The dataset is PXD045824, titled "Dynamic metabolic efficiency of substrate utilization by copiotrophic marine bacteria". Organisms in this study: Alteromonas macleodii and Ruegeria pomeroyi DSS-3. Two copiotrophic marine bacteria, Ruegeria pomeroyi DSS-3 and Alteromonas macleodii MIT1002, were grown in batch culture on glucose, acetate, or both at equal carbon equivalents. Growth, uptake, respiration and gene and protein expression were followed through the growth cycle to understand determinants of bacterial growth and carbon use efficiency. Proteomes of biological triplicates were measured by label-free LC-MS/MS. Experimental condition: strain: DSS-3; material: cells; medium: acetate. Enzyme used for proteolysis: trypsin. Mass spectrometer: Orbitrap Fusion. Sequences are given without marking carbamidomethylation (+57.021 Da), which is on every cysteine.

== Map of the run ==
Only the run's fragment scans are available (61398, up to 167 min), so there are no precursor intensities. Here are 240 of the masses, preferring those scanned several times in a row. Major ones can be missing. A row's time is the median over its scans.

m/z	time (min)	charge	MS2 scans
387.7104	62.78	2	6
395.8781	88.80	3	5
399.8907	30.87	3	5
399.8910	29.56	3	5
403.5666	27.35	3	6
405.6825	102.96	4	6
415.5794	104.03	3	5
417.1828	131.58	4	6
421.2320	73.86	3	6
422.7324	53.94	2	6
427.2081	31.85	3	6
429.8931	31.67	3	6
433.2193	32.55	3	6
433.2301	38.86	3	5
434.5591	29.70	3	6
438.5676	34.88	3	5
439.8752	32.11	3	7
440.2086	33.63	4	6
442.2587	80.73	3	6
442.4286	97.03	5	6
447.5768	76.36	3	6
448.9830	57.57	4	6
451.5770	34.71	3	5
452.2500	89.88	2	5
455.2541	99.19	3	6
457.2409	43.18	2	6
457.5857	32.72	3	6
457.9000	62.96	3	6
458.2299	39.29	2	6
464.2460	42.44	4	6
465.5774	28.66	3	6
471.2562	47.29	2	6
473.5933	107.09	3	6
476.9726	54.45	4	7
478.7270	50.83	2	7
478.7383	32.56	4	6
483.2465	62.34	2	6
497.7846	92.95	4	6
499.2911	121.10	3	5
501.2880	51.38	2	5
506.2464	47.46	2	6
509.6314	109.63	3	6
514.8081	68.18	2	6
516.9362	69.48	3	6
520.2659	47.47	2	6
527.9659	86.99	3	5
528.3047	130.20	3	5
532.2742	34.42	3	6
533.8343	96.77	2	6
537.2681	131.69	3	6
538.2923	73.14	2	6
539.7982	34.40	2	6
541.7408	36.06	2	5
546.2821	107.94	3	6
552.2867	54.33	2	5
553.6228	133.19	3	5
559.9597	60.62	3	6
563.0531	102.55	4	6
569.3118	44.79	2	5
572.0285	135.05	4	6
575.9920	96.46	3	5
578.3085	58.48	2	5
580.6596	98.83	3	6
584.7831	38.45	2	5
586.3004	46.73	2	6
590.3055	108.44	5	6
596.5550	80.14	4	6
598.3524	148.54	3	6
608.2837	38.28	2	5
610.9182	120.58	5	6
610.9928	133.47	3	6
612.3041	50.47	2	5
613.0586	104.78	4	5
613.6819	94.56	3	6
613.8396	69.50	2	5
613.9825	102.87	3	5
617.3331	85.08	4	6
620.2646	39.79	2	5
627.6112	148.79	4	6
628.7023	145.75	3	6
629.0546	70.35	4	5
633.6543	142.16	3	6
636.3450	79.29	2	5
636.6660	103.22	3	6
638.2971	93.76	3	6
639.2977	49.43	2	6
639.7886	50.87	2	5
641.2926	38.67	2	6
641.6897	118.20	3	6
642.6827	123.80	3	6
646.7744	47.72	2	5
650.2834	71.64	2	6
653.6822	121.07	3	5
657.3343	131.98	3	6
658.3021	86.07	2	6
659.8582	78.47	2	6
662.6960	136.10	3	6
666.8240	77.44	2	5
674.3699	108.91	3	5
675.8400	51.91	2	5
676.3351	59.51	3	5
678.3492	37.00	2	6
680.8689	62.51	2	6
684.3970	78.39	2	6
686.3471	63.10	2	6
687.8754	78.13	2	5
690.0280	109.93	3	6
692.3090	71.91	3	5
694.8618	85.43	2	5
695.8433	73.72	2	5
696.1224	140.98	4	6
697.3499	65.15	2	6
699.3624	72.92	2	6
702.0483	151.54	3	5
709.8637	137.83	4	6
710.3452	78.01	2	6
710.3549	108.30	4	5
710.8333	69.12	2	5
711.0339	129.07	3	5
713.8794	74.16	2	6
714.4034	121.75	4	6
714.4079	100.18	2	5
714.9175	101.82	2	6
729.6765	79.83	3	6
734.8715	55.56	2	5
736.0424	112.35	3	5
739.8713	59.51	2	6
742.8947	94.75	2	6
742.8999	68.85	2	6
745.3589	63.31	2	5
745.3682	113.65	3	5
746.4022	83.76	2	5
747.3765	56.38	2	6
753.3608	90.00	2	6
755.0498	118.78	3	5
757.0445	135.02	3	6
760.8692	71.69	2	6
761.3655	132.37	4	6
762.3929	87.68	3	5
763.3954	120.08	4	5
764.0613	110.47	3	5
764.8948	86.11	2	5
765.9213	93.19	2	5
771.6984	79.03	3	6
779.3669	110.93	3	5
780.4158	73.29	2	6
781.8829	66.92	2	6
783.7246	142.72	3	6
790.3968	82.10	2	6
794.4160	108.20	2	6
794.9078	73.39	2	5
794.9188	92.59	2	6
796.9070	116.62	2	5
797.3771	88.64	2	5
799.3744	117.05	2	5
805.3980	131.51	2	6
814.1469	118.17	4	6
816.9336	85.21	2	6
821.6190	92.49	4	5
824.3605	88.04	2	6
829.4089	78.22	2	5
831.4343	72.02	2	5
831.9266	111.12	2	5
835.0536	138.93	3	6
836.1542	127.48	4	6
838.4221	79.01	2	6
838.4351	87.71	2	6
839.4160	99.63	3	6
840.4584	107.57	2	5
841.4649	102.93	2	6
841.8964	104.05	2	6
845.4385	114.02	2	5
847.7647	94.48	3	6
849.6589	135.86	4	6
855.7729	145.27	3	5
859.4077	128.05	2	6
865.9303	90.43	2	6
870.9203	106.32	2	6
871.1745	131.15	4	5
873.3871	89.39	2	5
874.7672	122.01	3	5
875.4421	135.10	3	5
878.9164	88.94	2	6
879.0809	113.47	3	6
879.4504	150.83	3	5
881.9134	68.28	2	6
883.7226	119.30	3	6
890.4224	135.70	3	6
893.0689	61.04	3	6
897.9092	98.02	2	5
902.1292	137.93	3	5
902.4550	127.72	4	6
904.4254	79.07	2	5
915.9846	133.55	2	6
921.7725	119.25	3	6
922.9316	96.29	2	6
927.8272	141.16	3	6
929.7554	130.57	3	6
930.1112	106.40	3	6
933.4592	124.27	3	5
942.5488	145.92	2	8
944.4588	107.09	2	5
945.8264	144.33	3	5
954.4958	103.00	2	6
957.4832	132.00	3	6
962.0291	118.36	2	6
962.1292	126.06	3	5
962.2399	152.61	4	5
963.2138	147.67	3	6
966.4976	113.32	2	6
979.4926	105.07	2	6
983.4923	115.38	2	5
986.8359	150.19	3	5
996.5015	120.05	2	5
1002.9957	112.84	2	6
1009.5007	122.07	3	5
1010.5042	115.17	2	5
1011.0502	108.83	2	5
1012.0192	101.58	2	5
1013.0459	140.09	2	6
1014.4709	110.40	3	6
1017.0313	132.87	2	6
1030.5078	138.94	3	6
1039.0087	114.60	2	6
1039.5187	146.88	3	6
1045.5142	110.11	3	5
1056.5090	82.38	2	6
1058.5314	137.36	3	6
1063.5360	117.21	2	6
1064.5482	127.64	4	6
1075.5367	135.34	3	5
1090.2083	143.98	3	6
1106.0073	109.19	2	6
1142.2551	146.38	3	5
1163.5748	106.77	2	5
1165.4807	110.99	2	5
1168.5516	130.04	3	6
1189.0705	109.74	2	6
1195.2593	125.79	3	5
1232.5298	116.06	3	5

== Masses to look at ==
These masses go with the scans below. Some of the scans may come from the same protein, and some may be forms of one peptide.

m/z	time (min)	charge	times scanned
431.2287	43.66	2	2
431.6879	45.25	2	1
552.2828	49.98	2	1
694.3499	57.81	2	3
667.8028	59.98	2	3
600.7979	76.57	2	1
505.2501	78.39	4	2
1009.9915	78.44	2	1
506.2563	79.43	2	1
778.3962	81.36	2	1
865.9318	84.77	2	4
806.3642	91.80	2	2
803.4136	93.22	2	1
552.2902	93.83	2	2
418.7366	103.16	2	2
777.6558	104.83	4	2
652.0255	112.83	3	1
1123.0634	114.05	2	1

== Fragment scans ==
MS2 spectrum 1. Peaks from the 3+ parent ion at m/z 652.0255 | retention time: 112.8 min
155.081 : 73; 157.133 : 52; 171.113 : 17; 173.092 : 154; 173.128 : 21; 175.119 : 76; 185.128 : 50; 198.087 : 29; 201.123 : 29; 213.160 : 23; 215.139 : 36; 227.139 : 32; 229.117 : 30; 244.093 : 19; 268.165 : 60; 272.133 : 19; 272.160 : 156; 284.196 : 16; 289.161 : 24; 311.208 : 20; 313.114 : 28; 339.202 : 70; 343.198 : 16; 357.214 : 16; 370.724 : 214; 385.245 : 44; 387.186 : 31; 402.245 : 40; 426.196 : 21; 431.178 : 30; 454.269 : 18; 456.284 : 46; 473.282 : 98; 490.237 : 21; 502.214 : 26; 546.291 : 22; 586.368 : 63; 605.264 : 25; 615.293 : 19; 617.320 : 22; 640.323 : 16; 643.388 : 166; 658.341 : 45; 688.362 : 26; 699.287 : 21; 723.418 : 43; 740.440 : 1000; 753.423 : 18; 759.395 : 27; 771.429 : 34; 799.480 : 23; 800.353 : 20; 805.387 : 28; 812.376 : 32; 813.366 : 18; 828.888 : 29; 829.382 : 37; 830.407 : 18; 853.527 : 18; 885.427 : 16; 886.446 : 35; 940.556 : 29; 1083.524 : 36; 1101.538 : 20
Assigned peaks:
175.119 y1
289.161 y2
402.245 y3
473.282 y4
586.368 y5
643.388 y6
740.440 y7
370.724 y7^2+
853.527 y8
940.556 y9
173.092 b2
272.160 b3
385.245 b4
456.284 b5
658.341 b7
771.429 b8
886.446 b9
1101.538 b11
272.133 y2-NH3
723.418 y7-NH3
155.081 b2-H2O
1083.524 b11-H2O
157.133 internal LA-CO
171.113 internal AV
173.128 internal SI-CO
185.128 internal LA
201.123 internal SI
213.160 internal VL
229.117 internal DL
244.093 internal DQ
268.165 internal IPG
284.196 internal AVL
339.202 internal PGLA
387.186 internal LASD
431.178 internal SDLD
Leading candidate: TAVLASDLDQSIPGLAINR
Assignment confidence: very strong, 99%
From: Acetyl-CoA acyltransferase/thiolase (SPO2918, Q5LPD0)

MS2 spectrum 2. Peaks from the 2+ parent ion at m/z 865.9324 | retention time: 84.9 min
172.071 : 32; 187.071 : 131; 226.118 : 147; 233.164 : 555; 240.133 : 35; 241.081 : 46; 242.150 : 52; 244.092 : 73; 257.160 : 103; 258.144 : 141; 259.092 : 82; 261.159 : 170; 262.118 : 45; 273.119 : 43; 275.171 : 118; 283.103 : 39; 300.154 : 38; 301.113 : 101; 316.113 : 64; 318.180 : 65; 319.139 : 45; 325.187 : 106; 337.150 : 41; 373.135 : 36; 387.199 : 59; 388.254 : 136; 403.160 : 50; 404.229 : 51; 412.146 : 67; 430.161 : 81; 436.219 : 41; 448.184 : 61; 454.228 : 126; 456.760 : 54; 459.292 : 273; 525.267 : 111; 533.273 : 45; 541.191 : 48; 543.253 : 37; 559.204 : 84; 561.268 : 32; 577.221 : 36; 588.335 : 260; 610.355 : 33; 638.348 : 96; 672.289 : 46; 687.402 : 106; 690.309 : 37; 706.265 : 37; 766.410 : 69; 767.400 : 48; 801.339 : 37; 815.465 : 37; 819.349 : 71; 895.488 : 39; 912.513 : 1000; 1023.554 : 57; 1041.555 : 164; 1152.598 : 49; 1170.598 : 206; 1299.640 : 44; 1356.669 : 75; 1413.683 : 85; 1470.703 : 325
Assigned peaks:
275.171 y2
388.254 y3
459.292 y4
588.335 y5
687.402 y6
815.465 y7
912.513 y8
456.760 y8^2+
1041.555 y9
1170.598 y10
1299.640 y11
1356.669 y12
1413.683 y13
1470.703 y14
261.159 b2
318.180 b3
561.268 b6
690.309 b7
819.349 b8
257.160 y2-H2O
258.144 y2-NH3
895.488 y8-NH3
1023.554 y9-H2O
543.253 b6-H2O
801.339 b8-H2O
233.164 a2
533.273 a6
172.071 internal GGG
187.071 internal GE
226.118 internal PQ
241.081 internal EE-H2O
242.150 internal LQ
244.092 internal GGE
259.092 internal EE
262.118 internal FGG
300.154 internal VEA
301.113 internal GGGE
316.113 internal GEE
319.139 internal FGGG
325.187 internal PQV
373.135 internal GGEE
454.228 internal EPQV
525.267 internal PQVEA
638.348 internal PQVEAL
Leading candidate: LFGGGEEEPQVEALQK
Assignment confidence: very strong, 99%
From: LysM/phospholipid-binding domain protein (SPO3004, Q5LP46)

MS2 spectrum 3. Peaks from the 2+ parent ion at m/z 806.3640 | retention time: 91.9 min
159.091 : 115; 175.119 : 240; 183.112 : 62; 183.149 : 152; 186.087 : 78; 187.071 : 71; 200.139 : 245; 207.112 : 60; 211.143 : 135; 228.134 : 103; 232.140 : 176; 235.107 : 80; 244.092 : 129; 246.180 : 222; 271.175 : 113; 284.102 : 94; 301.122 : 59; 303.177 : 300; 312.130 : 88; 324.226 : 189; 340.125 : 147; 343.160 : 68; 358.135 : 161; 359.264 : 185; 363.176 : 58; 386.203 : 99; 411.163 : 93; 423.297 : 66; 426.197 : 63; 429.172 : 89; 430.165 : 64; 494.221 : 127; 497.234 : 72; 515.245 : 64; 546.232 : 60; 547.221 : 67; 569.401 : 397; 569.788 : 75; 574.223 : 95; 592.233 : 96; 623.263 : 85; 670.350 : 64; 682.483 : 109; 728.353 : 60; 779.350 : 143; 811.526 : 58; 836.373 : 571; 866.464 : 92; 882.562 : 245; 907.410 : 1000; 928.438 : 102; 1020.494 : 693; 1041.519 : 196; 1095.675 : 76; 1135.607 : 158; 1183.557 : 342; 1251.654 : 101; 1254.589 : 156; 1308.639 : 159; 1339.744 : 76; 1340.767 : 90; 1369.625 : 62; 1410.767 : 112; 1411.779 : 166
Assigned peaks:
175.119 y1
232.140 y2
363.176 y3
494.221 y4
623.263 y5
779.350 y7
836.373 y8
907.410 y9
1020.494 y10
1183.557 y11
1254.589 y12
1369.625 y13
186.087 b3
358.135 b5
429.172 b6
592.233 b7
340.125 b5-H2O
411.163 b6-H2O
574.223 b7-H2O
187.071 internal DA
207.112 internal AY-CO
235.107 internal AY
244.092 internal AGD
343.160 internal GGVE
Leading candidate: GGAGDAYIAGGVEMMGR
Assignment confidence: very strong, 99%
From: Acetyl-CoA acyltransferase/thiolase (SPO2918, Q5LPD0)
Apparently also in the isolation window: AKADENVAELPILVK, 2+, precursor 805.46. Ions: b2 200.139, y2 246.180, b3 271.175, y3 359.264, b4 386.203, b5 515.245, y5 569.401, y6 682.483, b7 728.353, y7 811.526, y8 882.562, b9 928.438, b10 1041.519, y10 1095.675, b12 1251.654, y12 1339.744

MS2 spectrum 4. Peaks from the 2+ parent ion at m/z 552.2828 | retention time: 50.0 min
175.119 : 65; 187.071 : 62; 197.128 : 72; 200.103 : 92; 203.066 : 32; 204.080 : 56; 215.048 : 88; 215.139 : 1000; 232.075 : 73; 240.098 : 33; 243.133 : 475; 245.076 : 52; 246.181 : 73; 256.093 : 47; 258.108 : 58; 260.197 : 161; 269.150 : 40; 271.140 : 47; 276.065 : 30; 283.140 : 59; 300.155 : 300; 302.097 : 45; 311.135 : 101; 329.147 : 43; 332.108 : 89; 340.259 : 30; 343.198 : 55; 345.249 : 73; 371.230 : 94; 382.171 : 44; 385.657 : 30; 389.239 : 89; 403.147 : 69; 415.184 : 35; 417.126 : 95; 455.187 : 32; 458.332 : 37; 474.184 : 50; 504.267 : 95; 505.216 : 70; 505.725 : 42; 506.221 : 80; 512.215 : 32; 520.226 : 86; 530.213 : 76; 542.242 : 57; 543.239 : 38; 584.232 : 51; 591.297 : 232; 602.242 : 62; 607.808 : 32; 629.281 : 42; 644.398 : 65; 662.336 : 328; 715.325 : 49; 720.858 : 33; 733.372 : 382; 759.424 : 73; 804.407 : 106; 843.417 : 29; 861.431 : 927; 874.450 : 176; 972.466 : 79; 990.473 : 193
Assigned peaks:
260.197 y2
389.239 y3
504.267 y4
591.297 y5
662.336 y6
733.372 y7
804.407 y8
861.431 y9
990.473 y10
243.133 b2
300.155 b3
715.325 b8
371.230 y3-H2O
843.417 y9-H2O
972.466 y10-H2O
215.139 a2
187.071 internal EG
200.103 internal GAA
203.066 internal SD
240.098 internal EGA-H2O
245.076 internal DE
258.108 internal EGA
271.140 internal GAAA
329.147 internal EGAA
332.108 internal SDE
403.147 internal ASDE
Leading candidate: LEGAAASDELK
Assignment confidence: very strong, 99%
From: LysM/phospholipid-binding domain protein (SPO3004, Q5LP46)

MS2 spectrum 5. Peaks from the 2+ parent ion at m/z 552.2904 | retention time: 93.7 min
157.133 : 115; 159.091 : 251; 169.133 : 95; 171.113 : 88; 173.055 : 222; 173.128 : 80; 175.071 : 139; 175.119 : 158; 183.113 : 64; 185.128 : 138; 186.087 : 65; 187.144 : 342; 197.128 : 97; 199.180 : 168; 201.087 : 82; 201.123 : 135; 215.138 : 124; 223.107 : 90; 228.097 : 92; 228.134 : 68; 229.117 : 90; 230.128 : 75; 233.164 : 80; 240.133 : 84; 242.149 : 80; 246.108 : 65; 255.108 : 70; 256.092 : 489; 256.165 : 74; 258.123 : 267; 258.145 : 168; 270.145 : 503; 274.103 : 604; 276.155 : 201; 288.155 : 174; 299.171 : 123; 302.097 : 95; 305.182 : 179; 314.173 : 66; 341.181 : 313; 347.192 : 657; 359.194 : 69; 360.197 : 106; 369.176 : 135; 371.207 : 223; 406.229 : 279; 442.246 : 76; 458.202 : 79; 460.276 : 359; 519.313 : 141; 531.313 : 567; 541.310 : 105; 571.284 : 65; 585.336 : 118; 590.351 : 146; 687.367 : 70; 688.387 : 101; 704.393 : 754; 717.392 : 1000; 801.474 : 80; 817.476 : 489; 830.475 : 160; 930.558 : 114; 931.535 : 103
Assigned peaks:
276.155 y2
347.192 y3
460.276 y4
531.313 y5
717.392 y6
830.475 y7
173.055 b2
274.103 b3
258.145 y2-H2O
256.092 b3-H2O
369.176 b4-H2O
246.108 a3
157.133 internal AI-CO
185.128 internal AI
187.144 internal TL-CO
197.128 internal TL-H2O
201.087 internal AE
215.138 internal TL
230.128 internal WA-CO
256.165 internal AIA
258.123 internal WA
314.173 internal IAE
371.207 internal LWA
442.246 internal WAIA
159.091 imm(W)
Leading candidate: GDTLWAIAEK
Assignment confidence: very strong, 99%
From: LysM/phospholipid-binding domain protein (SPO3004, Q5LP46)

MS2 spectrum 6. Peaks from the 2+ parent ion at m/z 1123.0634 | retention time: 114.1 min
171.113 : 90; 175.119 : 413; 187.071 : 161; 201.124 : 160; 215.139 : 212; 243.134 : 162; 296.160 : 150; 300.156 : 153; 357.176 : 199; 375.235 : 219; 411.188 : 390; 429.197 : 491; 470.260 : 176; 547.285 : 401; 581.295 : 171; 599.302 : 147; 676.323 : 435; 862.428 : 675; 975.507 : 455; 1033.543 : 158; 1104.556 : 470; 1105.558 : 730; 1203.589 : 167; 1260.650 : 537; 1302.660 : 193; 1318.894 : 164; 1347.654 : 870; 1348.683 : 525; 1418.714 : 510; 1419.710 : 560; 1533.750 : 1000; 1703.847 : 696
Assigned peaks:
175.119 y1
375.235 y3
547.285 y5
676.323 y6
862.428 y8
975.507 y9
1104.556 y10
1260.650 y12
1418.714 y14
1533.750 y15
1703.847 y17
243.134 b2
429.197 b4
599.302 b6
296.160 b3-H2O
411.188 b4-H2O
581.295 b6-H2O
215.139 a2
171.113 internal LG
187.071 internal AD
201.124 internal IS
300.156 internal IAD
357.176 internal ADLG
1419.710 y14 isotope
Leading candidate: EIADLGLDASGVEISVEGDTVR
Assignment confidence: very strong, 99%
From: LysM/phospholipid-binding domain protein (SPO3004, Q5LP46)

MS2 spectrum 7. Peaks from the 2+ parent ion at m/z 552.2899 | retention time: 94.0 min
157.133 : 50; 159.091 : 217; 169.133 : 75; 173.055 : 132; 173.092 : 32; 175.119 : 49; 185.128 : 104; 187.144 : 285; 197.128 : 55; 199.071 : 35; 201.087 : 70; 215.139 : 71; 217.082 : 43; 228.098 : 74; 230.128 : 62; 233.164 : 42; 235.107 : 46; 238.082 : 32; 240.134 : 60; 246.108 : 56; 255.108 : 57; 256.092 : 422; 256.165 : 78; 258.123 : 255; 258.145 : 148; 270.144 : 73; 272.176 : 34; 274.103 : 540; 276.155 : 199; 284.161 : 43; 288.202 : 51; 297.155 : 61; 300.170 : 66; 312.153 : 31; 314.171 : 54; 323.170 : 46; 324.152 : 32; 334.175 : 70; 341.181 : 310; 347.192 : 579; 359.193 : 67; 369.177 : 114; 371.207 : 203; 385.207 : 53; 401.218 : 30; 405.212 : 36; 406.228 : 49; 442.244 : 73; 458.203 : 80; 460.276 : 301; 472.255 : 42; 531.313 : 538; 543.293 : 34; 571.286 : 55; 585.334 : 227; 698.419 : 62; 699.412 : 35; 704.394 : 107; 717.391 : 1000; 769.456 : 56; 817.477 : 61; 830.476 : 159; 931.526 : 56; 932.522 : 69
Same precursor as scan 5 and at about the same time. The peaks in common include scan 5's b2, b3, y2, y3, y4, y5, y6 and y7.
Assigned peaks:
276.155 y2
347.192 y3
460.276 y4
531.313 y5
717.391 y6
830.476 y7
931.526 y8
173.055 b2
274.103 b3
258.145 y2-H2O
256.092 b3-H2O
369.177 b4-H2O
246.108 a3
157.133 internal AI-CO
173.092 internal AE-CO
185.128 internal AI
187.144 internal TL-CO
197.128 internal TL-H2O
199.071 internal DT-H2O
201.087 internal AE
215.139 internal TL
217.082 internal DT
230.128 internal WA-CO
256.165 internal AIA
258.123 internal WA
272.176 internal LW-CO
300.170 internal LW
314.171 internal IAE
371.207 internal LWA
385.207 internal AIAE
401.218 internal TLW
442.244 internal WAIA
472.255 internal TLWA
159.091 imm(W)
Leading candidate: GDTLWAIAEK
Assignment confidence: very strong, 99%
From: LysM/phospholipid-binding domain protein (SPO3004, Q5LP46)
Apparently also in the isolation window: GIYALPAELR, 2+, precursor 551.82. Ions: y1 175.119, y2 288.202, b3 334.175, b4 405.212, y5 585.334, y6 698.419, y7 769.456, y8 932.522

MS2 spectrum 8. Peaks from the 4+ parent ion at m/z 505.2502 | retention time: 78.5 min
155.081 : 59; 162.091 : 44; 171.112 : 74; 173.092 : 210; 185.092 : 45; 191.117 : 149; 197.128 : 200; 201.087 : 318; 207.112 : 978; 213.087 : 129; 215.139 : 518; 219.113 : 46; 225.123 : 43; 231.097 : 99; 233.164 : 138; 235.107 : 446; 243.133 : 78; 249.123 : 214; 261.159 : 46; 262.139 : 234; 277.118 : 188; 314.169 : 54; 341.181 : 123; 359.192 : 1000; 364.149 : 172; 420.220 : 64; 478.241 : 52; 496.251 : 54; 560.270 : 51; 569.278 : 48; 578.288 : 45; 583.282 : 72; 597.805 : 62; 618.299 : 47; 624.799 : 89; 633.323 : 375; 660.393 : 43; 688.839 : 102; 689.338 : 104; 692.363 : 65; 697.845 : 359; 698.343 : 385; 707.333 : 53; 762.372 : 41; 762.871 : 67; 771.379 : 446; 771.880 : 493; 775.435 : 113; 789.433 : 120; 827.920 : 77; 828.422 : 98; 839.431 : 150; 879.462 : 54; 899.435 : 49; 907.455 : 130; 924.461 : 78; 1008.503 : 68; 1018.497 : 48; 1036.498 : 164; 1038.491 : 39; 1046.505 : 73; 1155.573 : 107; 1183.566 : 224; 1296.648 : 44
Assigned peaks:
262.139 y2
359.192 y3
496.251 y4
583.282 y5
924.461 y8
597.805 y10^2+
633.323 y11^2+
697.845 y12^2+
771.379 y13^2+
827.920 y14^2+
235.107 b2
364.149 b3
341.181 y3-H2O
478.241 y4-H2O
688.839 y12-H2O^2+
762.372 y13-H2O^2+
762.871 y13-NH3^2+
207.112 a2
173.092 internal AE-CO
185.092 internal PD-CO
201.087 internal AE
213.087 internal PD
215.139 internal EI-CO
225.123 internal EI-H2O
233.164 internal IF-CO
243.133 internal EI
249.123 internal FE-CO
261.159 internal IF
277.118 internal FE
314.169 internal AEI
689.338 y12-H2O^2+ isotope
698.343 y12^2+ isotope
771.880 y13^2+ isotope
828.422 y14^2+ isotope
Leading candidate: YAEIFEANRPMLSHPDK
Assignment confidence: very strong, 99%
From: LysM/phospholipid-binding domain protein (SPO3004, Q5LP46)

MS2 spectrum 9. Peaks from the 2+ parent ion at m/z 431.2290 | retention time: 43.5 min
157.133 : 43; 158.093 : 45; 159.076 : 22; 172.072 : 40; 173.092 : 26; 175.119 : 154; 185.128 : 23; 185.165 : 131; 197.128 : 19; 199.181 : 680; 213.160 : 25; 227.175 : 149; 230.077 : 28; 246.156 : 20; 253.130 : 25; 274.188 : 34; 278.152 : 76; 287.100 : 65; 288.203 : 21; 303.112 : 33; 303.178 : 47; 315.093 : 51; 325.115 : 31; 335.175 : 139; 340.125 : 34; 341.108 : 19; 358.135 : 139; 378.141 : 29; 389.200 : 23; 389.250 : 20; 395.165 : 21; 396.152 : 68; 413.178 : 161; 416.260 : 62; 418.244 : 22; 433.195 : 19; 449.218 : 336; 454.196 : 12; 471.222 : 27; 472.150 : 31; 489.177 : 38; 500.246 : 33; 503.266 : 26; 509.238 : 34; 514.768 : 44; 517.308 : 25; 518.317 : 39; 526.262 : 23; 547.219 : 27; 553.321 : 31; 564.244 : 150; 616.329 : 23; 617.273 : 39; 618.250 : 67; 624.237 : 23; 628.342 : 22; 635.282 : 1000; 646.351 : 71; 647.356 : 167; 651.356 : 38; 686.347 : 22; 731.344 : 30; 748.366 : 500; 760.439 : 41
Assigned peaks:
278.152 y2
335.175 y3
449.218 y4
564.244 y5
635.282 y6
748.366 y7
227.175 b2
547.219 y5-NH3
617.273 y6-H2O
618.250 y6-NH3
731.344 y7-NH3
199.181 a2
157.133 internal LA-CO
172.072 internal NG
185.128 internal LA
230.077 internal DN
287.100 internal DNG
303.112 internal NGM
358.135 internal ADNG
Leading candidate: ILADNGMK
Assignment confidence: very strong, 99%
From: Acetyl-CoA acyltransferase/thiolase (SPO2918, Q5LPD0)

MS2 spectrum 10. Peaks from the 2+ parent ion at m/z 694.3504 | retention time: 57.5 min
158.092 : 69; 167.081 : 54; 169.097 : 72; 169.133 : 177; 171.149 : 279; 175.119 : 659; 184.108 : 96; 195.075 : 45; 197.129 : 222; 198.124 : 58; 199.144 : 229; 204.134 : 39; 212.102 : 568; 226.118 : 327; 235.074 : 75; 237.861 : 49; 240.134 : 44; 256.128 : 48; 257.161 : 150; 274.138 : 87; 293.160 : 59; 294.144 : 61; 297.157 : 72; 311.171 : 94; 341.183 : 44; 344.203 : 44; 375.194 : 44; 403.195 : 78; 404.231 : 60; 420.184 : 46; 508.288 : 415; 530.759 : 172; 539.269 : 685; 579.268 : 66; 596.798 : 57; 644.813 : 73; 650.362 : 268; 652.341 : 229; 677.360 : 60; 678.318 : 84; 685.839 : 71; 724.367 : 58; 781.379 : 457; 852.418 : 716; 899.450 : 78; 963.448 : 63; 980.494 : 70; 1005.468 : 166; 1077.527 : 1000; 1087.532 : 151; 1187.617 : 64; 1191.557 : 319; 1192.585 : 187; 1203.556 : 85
Assigned peaks:
175.119 y1
508.288 y4
724.367 y6
781.379 y7
852.418 y8
980.494 y9
1077.527 y10
539.269 y10^2+
1191.557 y11
644.813 y12^2+
197.129 b2
311.171 b3
158.092 y1-NH3
257.161 y2-NH3
963.448 y9-NH3
530.759 y10-NH3^2+
293.160 b3-H2O
294.144 b3-NH3
169.133 a2
685.839 precursor-NH3^2+
184.108 internal PN-CO
198.124 internal PQ-CO
212.102 internal PN
226.118 internal PQ
297.157 internal PQA
Leading candidate: VPNPQAGTDYAVR
Assignment confidence: very strong, 99%
From: NADPH-dependent 7-cyano-7-deazaguanine reductase (queF, Q5LM10)

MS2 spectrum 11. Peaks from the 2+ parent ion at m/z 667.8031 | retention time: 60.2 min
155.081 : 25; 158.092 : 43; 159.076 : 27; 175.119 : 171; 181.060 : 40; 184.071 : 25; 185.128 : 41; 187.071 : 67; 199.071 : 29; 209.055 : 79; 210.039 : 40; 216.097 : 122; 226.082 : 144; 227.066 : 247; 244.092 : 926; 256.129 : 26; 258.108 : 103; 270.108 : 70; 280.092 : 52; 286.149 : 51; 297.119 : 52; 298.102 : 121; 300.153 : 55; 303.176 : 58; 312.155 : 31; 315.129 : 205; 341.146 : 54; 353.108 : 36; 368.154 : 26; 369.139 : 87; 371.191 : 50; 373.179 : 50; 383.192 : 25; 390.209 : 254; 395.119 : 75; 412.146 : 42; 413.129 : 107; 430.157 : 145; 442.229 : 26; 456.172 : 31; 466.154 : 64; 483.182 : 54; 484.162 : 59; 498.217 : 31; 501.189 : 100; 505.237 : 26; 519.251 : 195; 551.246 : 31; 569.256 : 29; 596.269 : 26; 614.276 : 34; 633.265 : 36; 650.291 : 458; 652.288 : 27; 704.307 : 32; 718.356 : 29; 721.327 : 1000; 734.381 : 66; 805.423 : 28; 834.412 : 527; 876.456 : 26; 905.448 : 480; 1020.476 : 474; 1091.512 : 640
Assigned peaks:
175.119 y1
303.176 y2
390.209 y3
519.251 y4
650.291 y5
721.327 y6
834.412 y7
905.448 y8
1020.476 y9
1091.512 y10
244.092 b2
315.129 b3
430.157 b4
501.189 b5
614.276 b6
158.092 y1-NH3
286.149 y2-NH3
373.179 y3-NH3
633.265 y5-NH3
704.307 y6-NH3
226.082 b2-H2O
227.066 b2-NH3
297.119 b3-H2O
298.102 b3-NH3
412.146 b4-H2O
413.129 b4-NH3
483.182 b5-H2O
484.162 b5-NH3
596.269 b6-H2O
216.097 a2
159.076 internal AD-CO
185.128 internal AL
187.071 internal AD
258.108 internal ADA
300.153 internal DAL
371.191 internal ADAL
Leading candidate: DQADALAMESQR
Assignment confidence: very strong, 99%
From: Acetyl-CoA acyltransferase/thiolase (SPO2918, Q5LPD0)

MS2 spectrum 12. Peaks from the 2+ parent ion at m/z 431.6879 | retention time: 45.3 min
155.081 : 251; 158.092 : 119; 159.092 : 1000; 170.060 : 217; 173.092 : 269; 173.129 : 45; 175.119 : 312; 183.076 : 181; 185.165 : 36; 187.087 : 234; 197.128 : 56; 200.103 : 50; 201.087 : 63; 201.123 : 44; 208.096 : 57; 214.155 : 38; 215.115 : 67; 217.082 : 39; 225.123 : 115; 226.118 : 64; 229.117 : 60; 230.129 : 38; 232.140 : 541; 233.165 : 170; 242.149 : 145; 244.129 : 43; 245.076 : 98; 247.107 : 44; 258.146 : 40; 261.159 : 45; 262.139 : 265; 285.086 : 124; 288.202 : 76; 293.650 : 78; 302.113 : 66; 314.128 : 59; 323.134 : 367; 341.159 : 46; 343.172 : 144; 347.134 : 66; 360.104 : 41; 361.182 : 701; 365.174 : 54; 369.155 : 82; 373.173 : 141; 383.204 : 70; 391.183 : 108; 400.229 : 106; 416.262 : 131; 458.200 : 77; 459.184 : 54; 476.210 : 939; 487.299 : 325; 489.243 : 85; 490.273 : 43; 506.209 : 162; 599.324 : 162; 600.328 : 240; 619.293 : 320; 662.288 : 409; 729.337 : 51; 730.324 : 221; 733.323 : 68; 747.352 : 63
Assigned peaks:
175.119 y1
232.140 y2
361.182 y3
476.210 y4
662.288 y5
733.323 y6
201.087 b2
158.092 y1-NH3
215.115 y2-NH3
343.172 y3-H2O
458.200 y4-H2O
459.184 y4-NH3
323.134 y5-NH3^2+
183.076 b2-H2O
369.155 b3-H2O
173.092 a2
217.082 internal DE-CO
245.076 internal DE
302.113 internal WD
159.092 imm(W)
Leading candidate: EAWDEGR
Assignment confidence: very strong, 99%
From: Acetyl-CoA acyltransferase/thiolase (SPO2918, Q5LPD0)

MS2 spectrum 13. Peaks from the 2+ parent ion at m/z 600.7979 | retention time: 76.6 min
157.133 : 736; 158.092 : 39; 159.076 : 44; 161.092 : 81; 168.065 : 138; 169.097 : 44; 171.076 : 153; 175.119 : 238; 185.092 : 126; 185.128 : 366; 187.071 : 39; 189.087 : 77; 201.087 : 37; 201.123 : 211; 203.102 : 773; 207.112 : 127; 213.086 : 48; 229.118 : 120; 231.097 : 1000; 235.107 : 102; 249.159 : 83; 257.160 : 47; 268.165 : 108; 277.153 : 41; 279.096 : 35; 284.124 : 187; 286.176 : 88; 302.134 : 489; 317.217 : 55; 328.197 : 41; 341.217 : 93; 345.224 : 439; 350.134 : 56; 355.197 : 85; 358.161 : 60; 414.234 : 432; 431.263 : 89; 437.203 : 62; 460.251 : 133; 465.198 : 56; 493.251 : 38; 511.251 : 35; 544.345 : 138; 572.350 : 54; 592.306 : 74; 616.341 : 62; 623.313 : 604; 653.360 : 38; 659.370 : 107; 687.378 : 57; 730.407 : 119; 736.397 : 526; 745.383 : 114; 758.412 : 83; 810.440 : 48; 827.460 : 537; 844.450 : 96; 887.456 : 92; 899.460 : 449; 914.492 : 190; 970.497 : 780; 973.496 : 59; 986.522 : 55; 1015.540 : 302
Assigned peaks:
175.119 y1
345.224 y3
460.251 y4
623.313 y5
736.397 y6
899.460 y7
970.497 y8
231.097 b2
302.134 b3
465.198 b4
158.092 y1-NH3
257.160 y2-NH3
328.197 y3-NH3
213.086 b2-H2O
284.124 b3-H2O
203.102 a2
437.203 a4
159.076 internal DA-CO
187.071 internal DA
201.087 internal EA
207.112 internal AY-CO
235.107 internal AY
249.159 internal YI-CO
277.153 internal YI
279.096 internal YD
350.134 internal YDA
511.251 internal AYIY
Leading candidate: TEAYIYDAVR
Assignment confidence: very strong, 99%
From: Acetyl-CoA acyltransferase/thiolase (SPO2918, Q5LPD0)
Apparently also in the isolation window: AITSPADLNGLK, 2+, precursor 600.33. Ions: b2 185.128, b3 286.176, y3 317.217, y4 431.263, y5 544.345, y6 659.370, y7 730.407, y8 827.460, y9 914.492, y10 1015.540

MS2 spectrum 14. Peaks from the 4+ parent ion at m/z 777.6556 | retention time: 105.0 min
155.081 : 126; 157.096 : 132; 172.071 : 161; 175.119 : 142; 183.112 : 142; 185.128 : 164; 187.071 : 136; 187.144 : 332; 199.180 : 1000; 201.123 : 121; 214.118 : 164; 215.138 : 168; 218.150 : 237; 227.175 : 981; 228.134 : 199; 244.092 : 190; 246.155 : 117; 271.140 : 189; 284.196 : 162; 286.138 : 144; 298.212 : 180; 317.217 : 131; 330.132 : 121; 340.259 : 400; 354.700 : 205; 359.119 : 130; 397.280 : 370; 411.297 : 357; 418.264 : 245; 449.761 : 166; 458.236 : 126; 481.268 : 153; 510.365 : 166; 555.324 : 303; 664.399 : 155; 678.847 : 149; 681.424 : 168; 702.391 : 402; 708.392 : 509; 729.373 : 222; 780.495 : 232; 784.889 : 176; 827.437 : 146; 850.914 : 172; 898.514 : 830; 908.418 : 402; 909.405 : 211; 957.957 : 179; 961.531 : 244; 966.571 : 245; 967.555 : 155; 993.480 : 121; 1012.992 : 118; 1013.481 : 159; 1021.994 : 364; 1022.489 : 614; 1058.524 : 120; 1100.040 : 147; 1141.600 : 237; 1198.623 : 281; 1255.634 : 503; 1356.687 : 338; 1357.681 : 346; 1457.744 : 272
Assigned peaks:
218.150 y2
317.217 y3
418.264 y4
555.324 y5
702.391 y6
898.514 y8
449.761 y8^2+
1141.600 y11
1198.623 y12
1255.634 y13
1356.687 y14
678.847 y14^2+
1457.744 y15
729.373 y15^2+
850.914 y17^2+
908.418 y18^2+
957.957 y19^2+
993.480 y20^2+
1021.994 y21^2+
1100.040 y23^2+
227.175 b2
340.259 b3
411.297 b4
510.365 b5
681.424 b7
780.495 b8
966.571 b10
201.123 y2-NH3
784.889 y16-NH3^2+
1012.992 y21-H2O^2+
1013.481 y21-NH3^2+
664.399 b7-NH3
199.180 a2
157.096 internal VG
172.071 internal GN
185.128 internal LA
187.071 internal EG
214.118 internal NV
228.134 internal AVG
244.092 internal DQ
271.140 internal VGN
284.196 internal LAV
286.138 internal VEG
298.212 internal ILA
330.132 internal VDD
359.119 internal DDQ
397.280 internal ILAV
1022.489 y21^2+ isotope
1357.681 y14 isotope
Leading candidate: IILAVGNVEGVGAVDDQTTGGGGEPVFHTVAK
Assignment confidence: very strong, 99%
From: LysM/phospholipid-binding domain protein (SPO3004, Q5LP46)

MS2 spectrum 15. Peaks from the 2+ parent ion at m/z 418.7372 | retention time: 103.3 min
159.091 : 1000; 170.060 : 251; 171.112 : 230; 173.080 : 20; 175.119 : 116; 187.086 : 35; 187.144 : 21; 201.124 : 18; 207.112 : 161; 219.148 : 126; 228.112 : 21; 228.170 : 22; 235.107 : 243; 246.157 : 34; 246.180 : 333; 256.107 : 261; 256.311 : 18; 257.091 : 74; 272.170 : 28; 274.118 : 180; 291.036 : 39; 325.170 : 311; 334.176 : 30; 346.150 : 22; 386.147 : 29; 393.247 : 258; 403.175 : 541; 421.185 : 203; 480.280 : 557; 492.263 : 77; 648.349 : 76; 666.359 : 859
Assigned peaks:
246.180 y2
393.247 y3
480.280 y4
666.359 y5
171.112 b2
228.170 y2-H2O
648.349 y5-H2O
325.170 y5-NH3^2+
207.112 internal SF-CO
235.107 internal SF
256.107 internal WS-H2O
274.118 internal WS
334.176 internal SFV
403.175 internal WSF-H2O
421.185 internal WSF
159.091 imm(W)
Leading candidate: GLWSFVK
Assignment confidence: very strong, 98%
From: LysM/phospholipid-binding domain protein (SPO3004, Q5LP46)

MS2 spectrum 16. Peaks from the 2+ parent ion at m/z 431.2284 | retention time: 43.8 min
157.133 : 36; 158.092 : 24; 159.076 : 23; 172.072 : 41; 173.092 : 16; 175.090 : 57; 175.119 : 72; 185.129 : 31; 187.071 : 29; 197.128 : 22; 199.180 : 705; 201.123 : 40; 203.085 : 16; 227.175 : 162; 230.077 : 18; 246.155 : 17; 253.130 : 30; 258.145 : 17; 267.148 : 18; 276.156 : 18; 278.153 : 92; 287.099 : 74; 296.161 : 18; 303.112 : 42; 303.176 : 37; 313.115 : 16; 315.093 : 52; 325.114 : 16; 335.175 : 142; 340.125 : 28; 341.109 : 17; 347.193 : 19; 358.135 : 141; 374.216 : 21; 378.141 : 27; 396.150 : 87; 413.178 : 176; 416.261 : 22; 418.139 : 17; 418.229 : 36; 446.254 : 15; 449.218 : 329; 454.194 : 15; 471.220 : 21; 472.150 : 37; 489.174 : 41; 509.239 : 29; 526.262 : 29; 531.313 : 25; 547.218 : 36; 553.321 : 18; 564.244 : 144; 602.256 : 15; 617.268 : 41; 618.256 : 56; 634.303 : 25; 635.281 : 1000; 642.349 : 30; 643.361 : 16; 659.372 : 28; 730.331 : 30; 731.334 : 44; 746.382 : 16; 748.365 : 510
Same precursor as scan 9 and at about the same time. Recurring here: that scan's b2, y2, y3, y4, y5, y6 and y7.
Assigned peaks:
278.153 y2
335.175 y3
449.218 y4
564.244 y5
635.281 y6
748.365 y7
227.175 b2
547.218 y5-NH3
617.268 y6-H2O
618.256 y6-NH3
731.334 y7-NH3
199.180 a2
157.133 internal LA-CO
159.076 internal AD-CO
172.072 internal NG
185.129 internal LA
187.071 internal AD
230.077 internal DN
287.099 internal DNG
303.112 internal NGM
358.135 internal ADNG
418.139 internal DNGM
Leading candidate: ILADNGMK
Assignment confidence: very strong, 99%
From: Acetyl-CoA acyltransferase/thiolase (SPO2918, Q5LPD0)

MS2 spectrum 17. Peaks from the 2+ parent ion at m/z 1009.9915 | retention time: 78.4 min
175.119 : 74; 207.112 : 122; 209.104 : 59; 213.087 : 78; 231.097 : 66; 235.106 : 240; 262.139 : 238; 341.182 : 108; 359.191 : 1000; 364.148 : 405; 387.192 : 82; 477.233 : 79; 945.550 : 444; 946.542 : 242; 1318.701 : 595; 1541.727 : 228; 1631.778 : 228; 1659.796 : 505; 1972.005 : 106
Assigned peaks:
262.139 y2
359.191 y3
1541.727 y13
235.106 b2
364.148 b3
477.233 b4
1659.796 b14
341.182 y3-H2O
207.112 a2
213.087 internal PD
Leading candidate: YAEIFEANRPMLSHPDK isolated at M+1
Assignment confidence: strong, 90%
From: LysM/phospholipid-binding domain protein (SPO3004, Q5LP46)

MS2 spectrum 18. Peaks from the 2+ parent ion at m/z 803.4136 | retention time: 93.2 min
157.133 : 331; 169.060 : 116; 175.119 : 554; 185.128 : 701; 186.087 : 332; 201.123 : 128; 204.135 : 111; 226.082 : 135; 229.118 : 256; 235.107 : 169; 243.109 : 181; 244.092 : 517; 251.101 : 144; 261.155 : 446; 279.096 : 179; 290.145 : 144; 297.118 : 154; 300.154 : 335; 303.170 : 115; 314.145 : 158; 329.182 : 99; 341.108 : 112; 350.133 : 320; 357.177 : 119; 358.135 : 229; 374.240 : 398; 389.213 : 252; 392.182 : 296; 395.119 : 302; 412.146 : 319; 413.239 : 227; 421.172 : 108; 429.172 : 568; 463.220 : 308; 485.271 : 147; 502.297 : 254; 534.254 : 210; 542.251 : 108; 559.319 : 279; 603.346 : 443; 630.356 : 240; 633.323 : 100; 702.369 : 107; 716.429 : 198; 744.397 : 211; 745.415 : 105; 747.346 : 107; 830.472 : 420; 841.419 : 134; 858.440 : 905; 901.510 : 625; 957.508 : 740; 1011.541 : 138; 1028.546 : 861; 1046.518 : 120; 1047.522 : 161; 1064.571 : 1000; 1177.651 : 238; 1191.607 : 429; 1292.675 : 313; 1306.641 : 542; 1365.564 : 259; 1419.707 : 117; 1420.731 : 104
Assigned peaks:
204.135 y2
261.155 y3
374.240 y4
502.297 y5
603.346 y6
716.429 y7
830.472 y8
901.510 y9
1064.571 y10
1177.651 y11
1292.675 y12
1420.731 y13
186.087 b2
314.145 b3
429.172 b4
542.251 b5
485.271 y5-NH3
169.060 b2-NH3
297.118 b3-NH3
412.146 b4-NH3
329.182 internal NLT
357.177 internal QDI
358.135 internal NQD
392.182 internal DIY
463.220 internal DIYA
Leading candidate: ANQDIYANLTQLGGK
Assignment confidence: very strong, 99%
From: NADPH-dependent 7-cyano-7-deazaguanine reductase (queF, Q5LM10)
Apparently also in the isolation window: LAIDYAVNNAGIVDR, 2+, precursor 802.42. Ions: y1 175.119, b2 185.128, y2 290.145, y3 389.213, b4 413.239, y5 559.319, y6 630.356, y7 744.397, y8 858.440, y9 957.508, y10 1028.546, y11 1191.607, y12 1306.641

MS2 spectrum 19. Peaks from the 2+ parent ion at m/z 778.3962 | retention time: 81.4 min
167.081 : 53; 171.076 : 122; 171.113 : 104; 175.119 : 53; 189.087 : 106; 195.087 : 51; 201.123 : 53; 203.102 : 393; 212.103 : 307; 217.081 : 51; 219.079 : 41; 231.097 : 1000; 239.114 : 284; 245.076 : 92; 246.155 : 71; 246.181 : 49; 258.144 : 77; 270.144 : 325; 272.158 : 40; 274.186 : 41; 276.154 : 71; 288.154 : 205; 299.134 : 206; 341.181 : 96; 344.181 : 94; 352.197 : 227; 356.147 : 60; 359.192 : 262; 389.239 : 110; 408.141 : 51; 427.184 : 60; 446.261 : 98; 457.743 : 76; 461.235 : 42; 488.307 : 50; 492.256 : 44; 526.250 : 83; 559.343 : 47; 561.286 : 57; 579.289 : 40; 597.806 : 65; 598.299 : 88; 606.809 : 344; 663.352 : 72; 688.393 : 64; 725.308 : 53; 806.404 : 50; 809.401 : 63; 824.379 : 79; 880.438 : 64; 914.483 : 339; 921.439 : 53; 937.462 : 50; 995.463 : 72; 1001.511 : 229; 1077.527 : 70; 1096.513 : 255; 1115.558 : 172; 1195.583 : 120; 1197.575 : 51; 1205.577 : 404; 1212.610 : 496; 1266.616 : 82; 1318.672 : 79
Assigned peaks:
276.154 y2
389.239 y3
488.307 y4
559.343 y5
688.393 y6
914.483 y8
457.743 y8^2+
1001.511 y9
1115.558 y10
1212.610 y11
606.809 y11^2+
663.352 y12^2+
231.097 b2
344.181 b3
258.144 y2-H2O
492.256 y9-H2O^2+
1195.583 y11-NH3
597.806 y11-H2O^2+
598.299 y11-NH3^2+
203.102 a2
171.113 internal AV
212.103 internal PN
299.134 internal PNS
356.147 internal PEE
427.184 internal PEEA
526.250 internal PEEAV
Leading candidate: TELPNSPEEAVLEK
Assignment confidence: very strong, 99%
From: NADPH-dependent 7-cyano-7-deazaguanine reductase (queF, Q5LM10)
Apparently also in the isolation window: STVAVTDATFDAEVK, 2+, precursor 777.39. Ions: b2 189.087, y2 246.181, b3 288.154, b4 359.192, y4 446.261, y5 561.286, y7 809.401, y8 880.438, y9 995.463, y10 1096.513, y12 1266.616

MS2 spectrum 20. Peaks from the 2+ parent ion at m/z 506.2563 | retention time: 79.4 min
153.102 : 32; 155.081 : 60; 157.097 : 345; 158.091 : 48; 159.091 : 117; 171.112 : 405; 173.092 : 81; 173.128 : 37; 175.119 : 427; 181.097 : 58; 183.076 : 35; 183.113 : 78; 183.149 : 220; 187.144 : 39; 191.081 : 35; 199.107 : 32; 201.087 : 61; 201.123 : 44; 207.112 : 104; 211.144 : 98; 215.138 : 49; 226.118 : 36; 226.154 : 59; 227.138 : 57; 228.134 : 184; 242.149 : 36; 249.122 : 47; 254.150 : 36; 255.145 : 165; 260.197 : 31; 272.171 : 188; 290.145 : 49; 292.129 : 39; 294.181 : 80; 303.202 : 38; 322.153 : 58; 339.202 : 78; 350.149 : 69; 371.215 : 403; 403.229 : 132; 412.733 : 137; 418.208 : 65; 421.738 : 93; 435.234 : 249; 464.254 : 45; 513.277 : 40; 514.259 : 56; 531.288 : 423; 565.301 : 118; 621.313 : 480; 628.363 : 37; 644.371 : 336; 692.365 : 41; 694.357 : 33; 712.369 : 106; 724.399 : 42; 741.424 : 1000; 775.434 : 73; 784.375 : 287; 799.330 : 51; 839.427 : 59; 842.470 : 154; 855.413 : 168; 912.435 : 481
Assigned peaks:
175.119 y1
272.171 y2
435.234 y3
621.313 y4
784.375 y5
855.413 y6
912.435 y7
157.097 b2
228.134 b3
158.091 y1-NH3
255.145 y2-NH3
418.208 y3-NH3
292.129 internal GAY
159.091 imm(W)
Leading candidate: VGAYWYPR
Assignment confidence: very strong, 99%
From: NADPH-dependent 7-cyano-7-deazaguanine reductase (queF, Q5LM10)
Apparently also in the isolation window: GLTPLQLDR, 2+, precursor 506.79. Ions: b2 171.112, y2 290.145, y3 403.229, y4 531.288, y5 644.371, y6 741.424, y7 842.470

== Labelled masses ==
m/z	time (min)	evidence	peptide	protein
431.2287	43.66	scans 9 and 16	ILADNGMK	Acetyl-CoA acyltransferase/thiolase (Q5LPD0)
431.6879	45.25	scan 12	EAWDEGR	Acetyl-CoA acyltransferase/thiolase (Q5LPD0)
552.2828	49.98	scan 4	LEGAAASDELK	LysM/phospholipid-binding domain protein (Q5LP46)
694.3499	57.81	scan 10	VPNPQAGTDYAVR	queF
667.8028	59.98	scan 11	DQADALAMESQR	Acetyl-CoA acyltransferase/thiolase (Q5LPD0)
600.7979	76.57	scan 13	TEAYIYDAVR	Acetyl-CoA acyltransferase/thiolase (Q5LPD0)
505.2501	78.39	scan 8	YAEIFEANRPMLSHPDK	LysM/phospholipid-binding domain protein (Q5LP46)
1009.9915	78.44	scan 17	YAEIFEANRPMLSHPDK isolated at M+1	LysM/phospholipid-binding domain protein (Q5LP46)
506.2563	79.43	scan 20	VGAYWYPR	queF
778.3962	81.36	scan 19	TELPNSPEEAVLEK	queF
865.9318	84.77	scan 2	LFGGGEEEPQVEALQK	LysM/phospholipid-binding domain protein (Q5LP46)
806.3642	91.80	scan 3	GGAGDAYIAGGVEMMGR	Acetyl-CoA acyltransferase/thiolase (Q5LPD0)
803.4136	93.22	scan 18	ANQDIYANLTQLGGK	queF
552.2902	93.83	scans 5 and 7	GDTLWAIAEK	LysM/phospholipid-binding domain protein (Q5LP46)
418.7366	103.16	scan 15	GLWSFVK	LysM/phospholipid-binding domain protein (Q5LP46)
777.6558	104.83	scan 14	IILAVGNVEGVGAVDDQTTGGGGEPVFHTVAK	LysM/phospholipid-binding domain protein (Q5LP46)
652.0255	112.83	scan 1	TAVLASDLDQSIPGLAINR	Acetyl-CoA acyltransferase/thiolase (Q5LPD0)
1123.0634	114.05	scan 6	EIADLGLDASGVEISVEGDTVR	LysM/phospholipid-binding domain protein (Q5LP46)

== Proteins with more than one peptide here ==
- Scans 1, 3, 9, 11, 12, 13 and 16: 6 peptides of Acetyl-CoA acyltransferase/thiolase (SPO2918, Q5LPD0). These scans cover residues 2-11, 71-89, 107-123, 164-175, 179-185 and 310-317 of its 403 residues.
- Scans 2, 4, 5, 6, 7, 8, 14, 15 and 17: 7 peptides of LysM/phospholipid-binding domain protein (SPO3004, Q5LP46). These scans cover residues 2-8, 14-62, 65-106 and 114-130 of its 142 residues.
- Scans 10, 18, 19 and 20: 4 peptides of NADPH-dependent 7-cyano-7-deazaguanine reductase (queF, Q5LM10). These scans cover residues 2-43 and 116-123 of its 155 residues.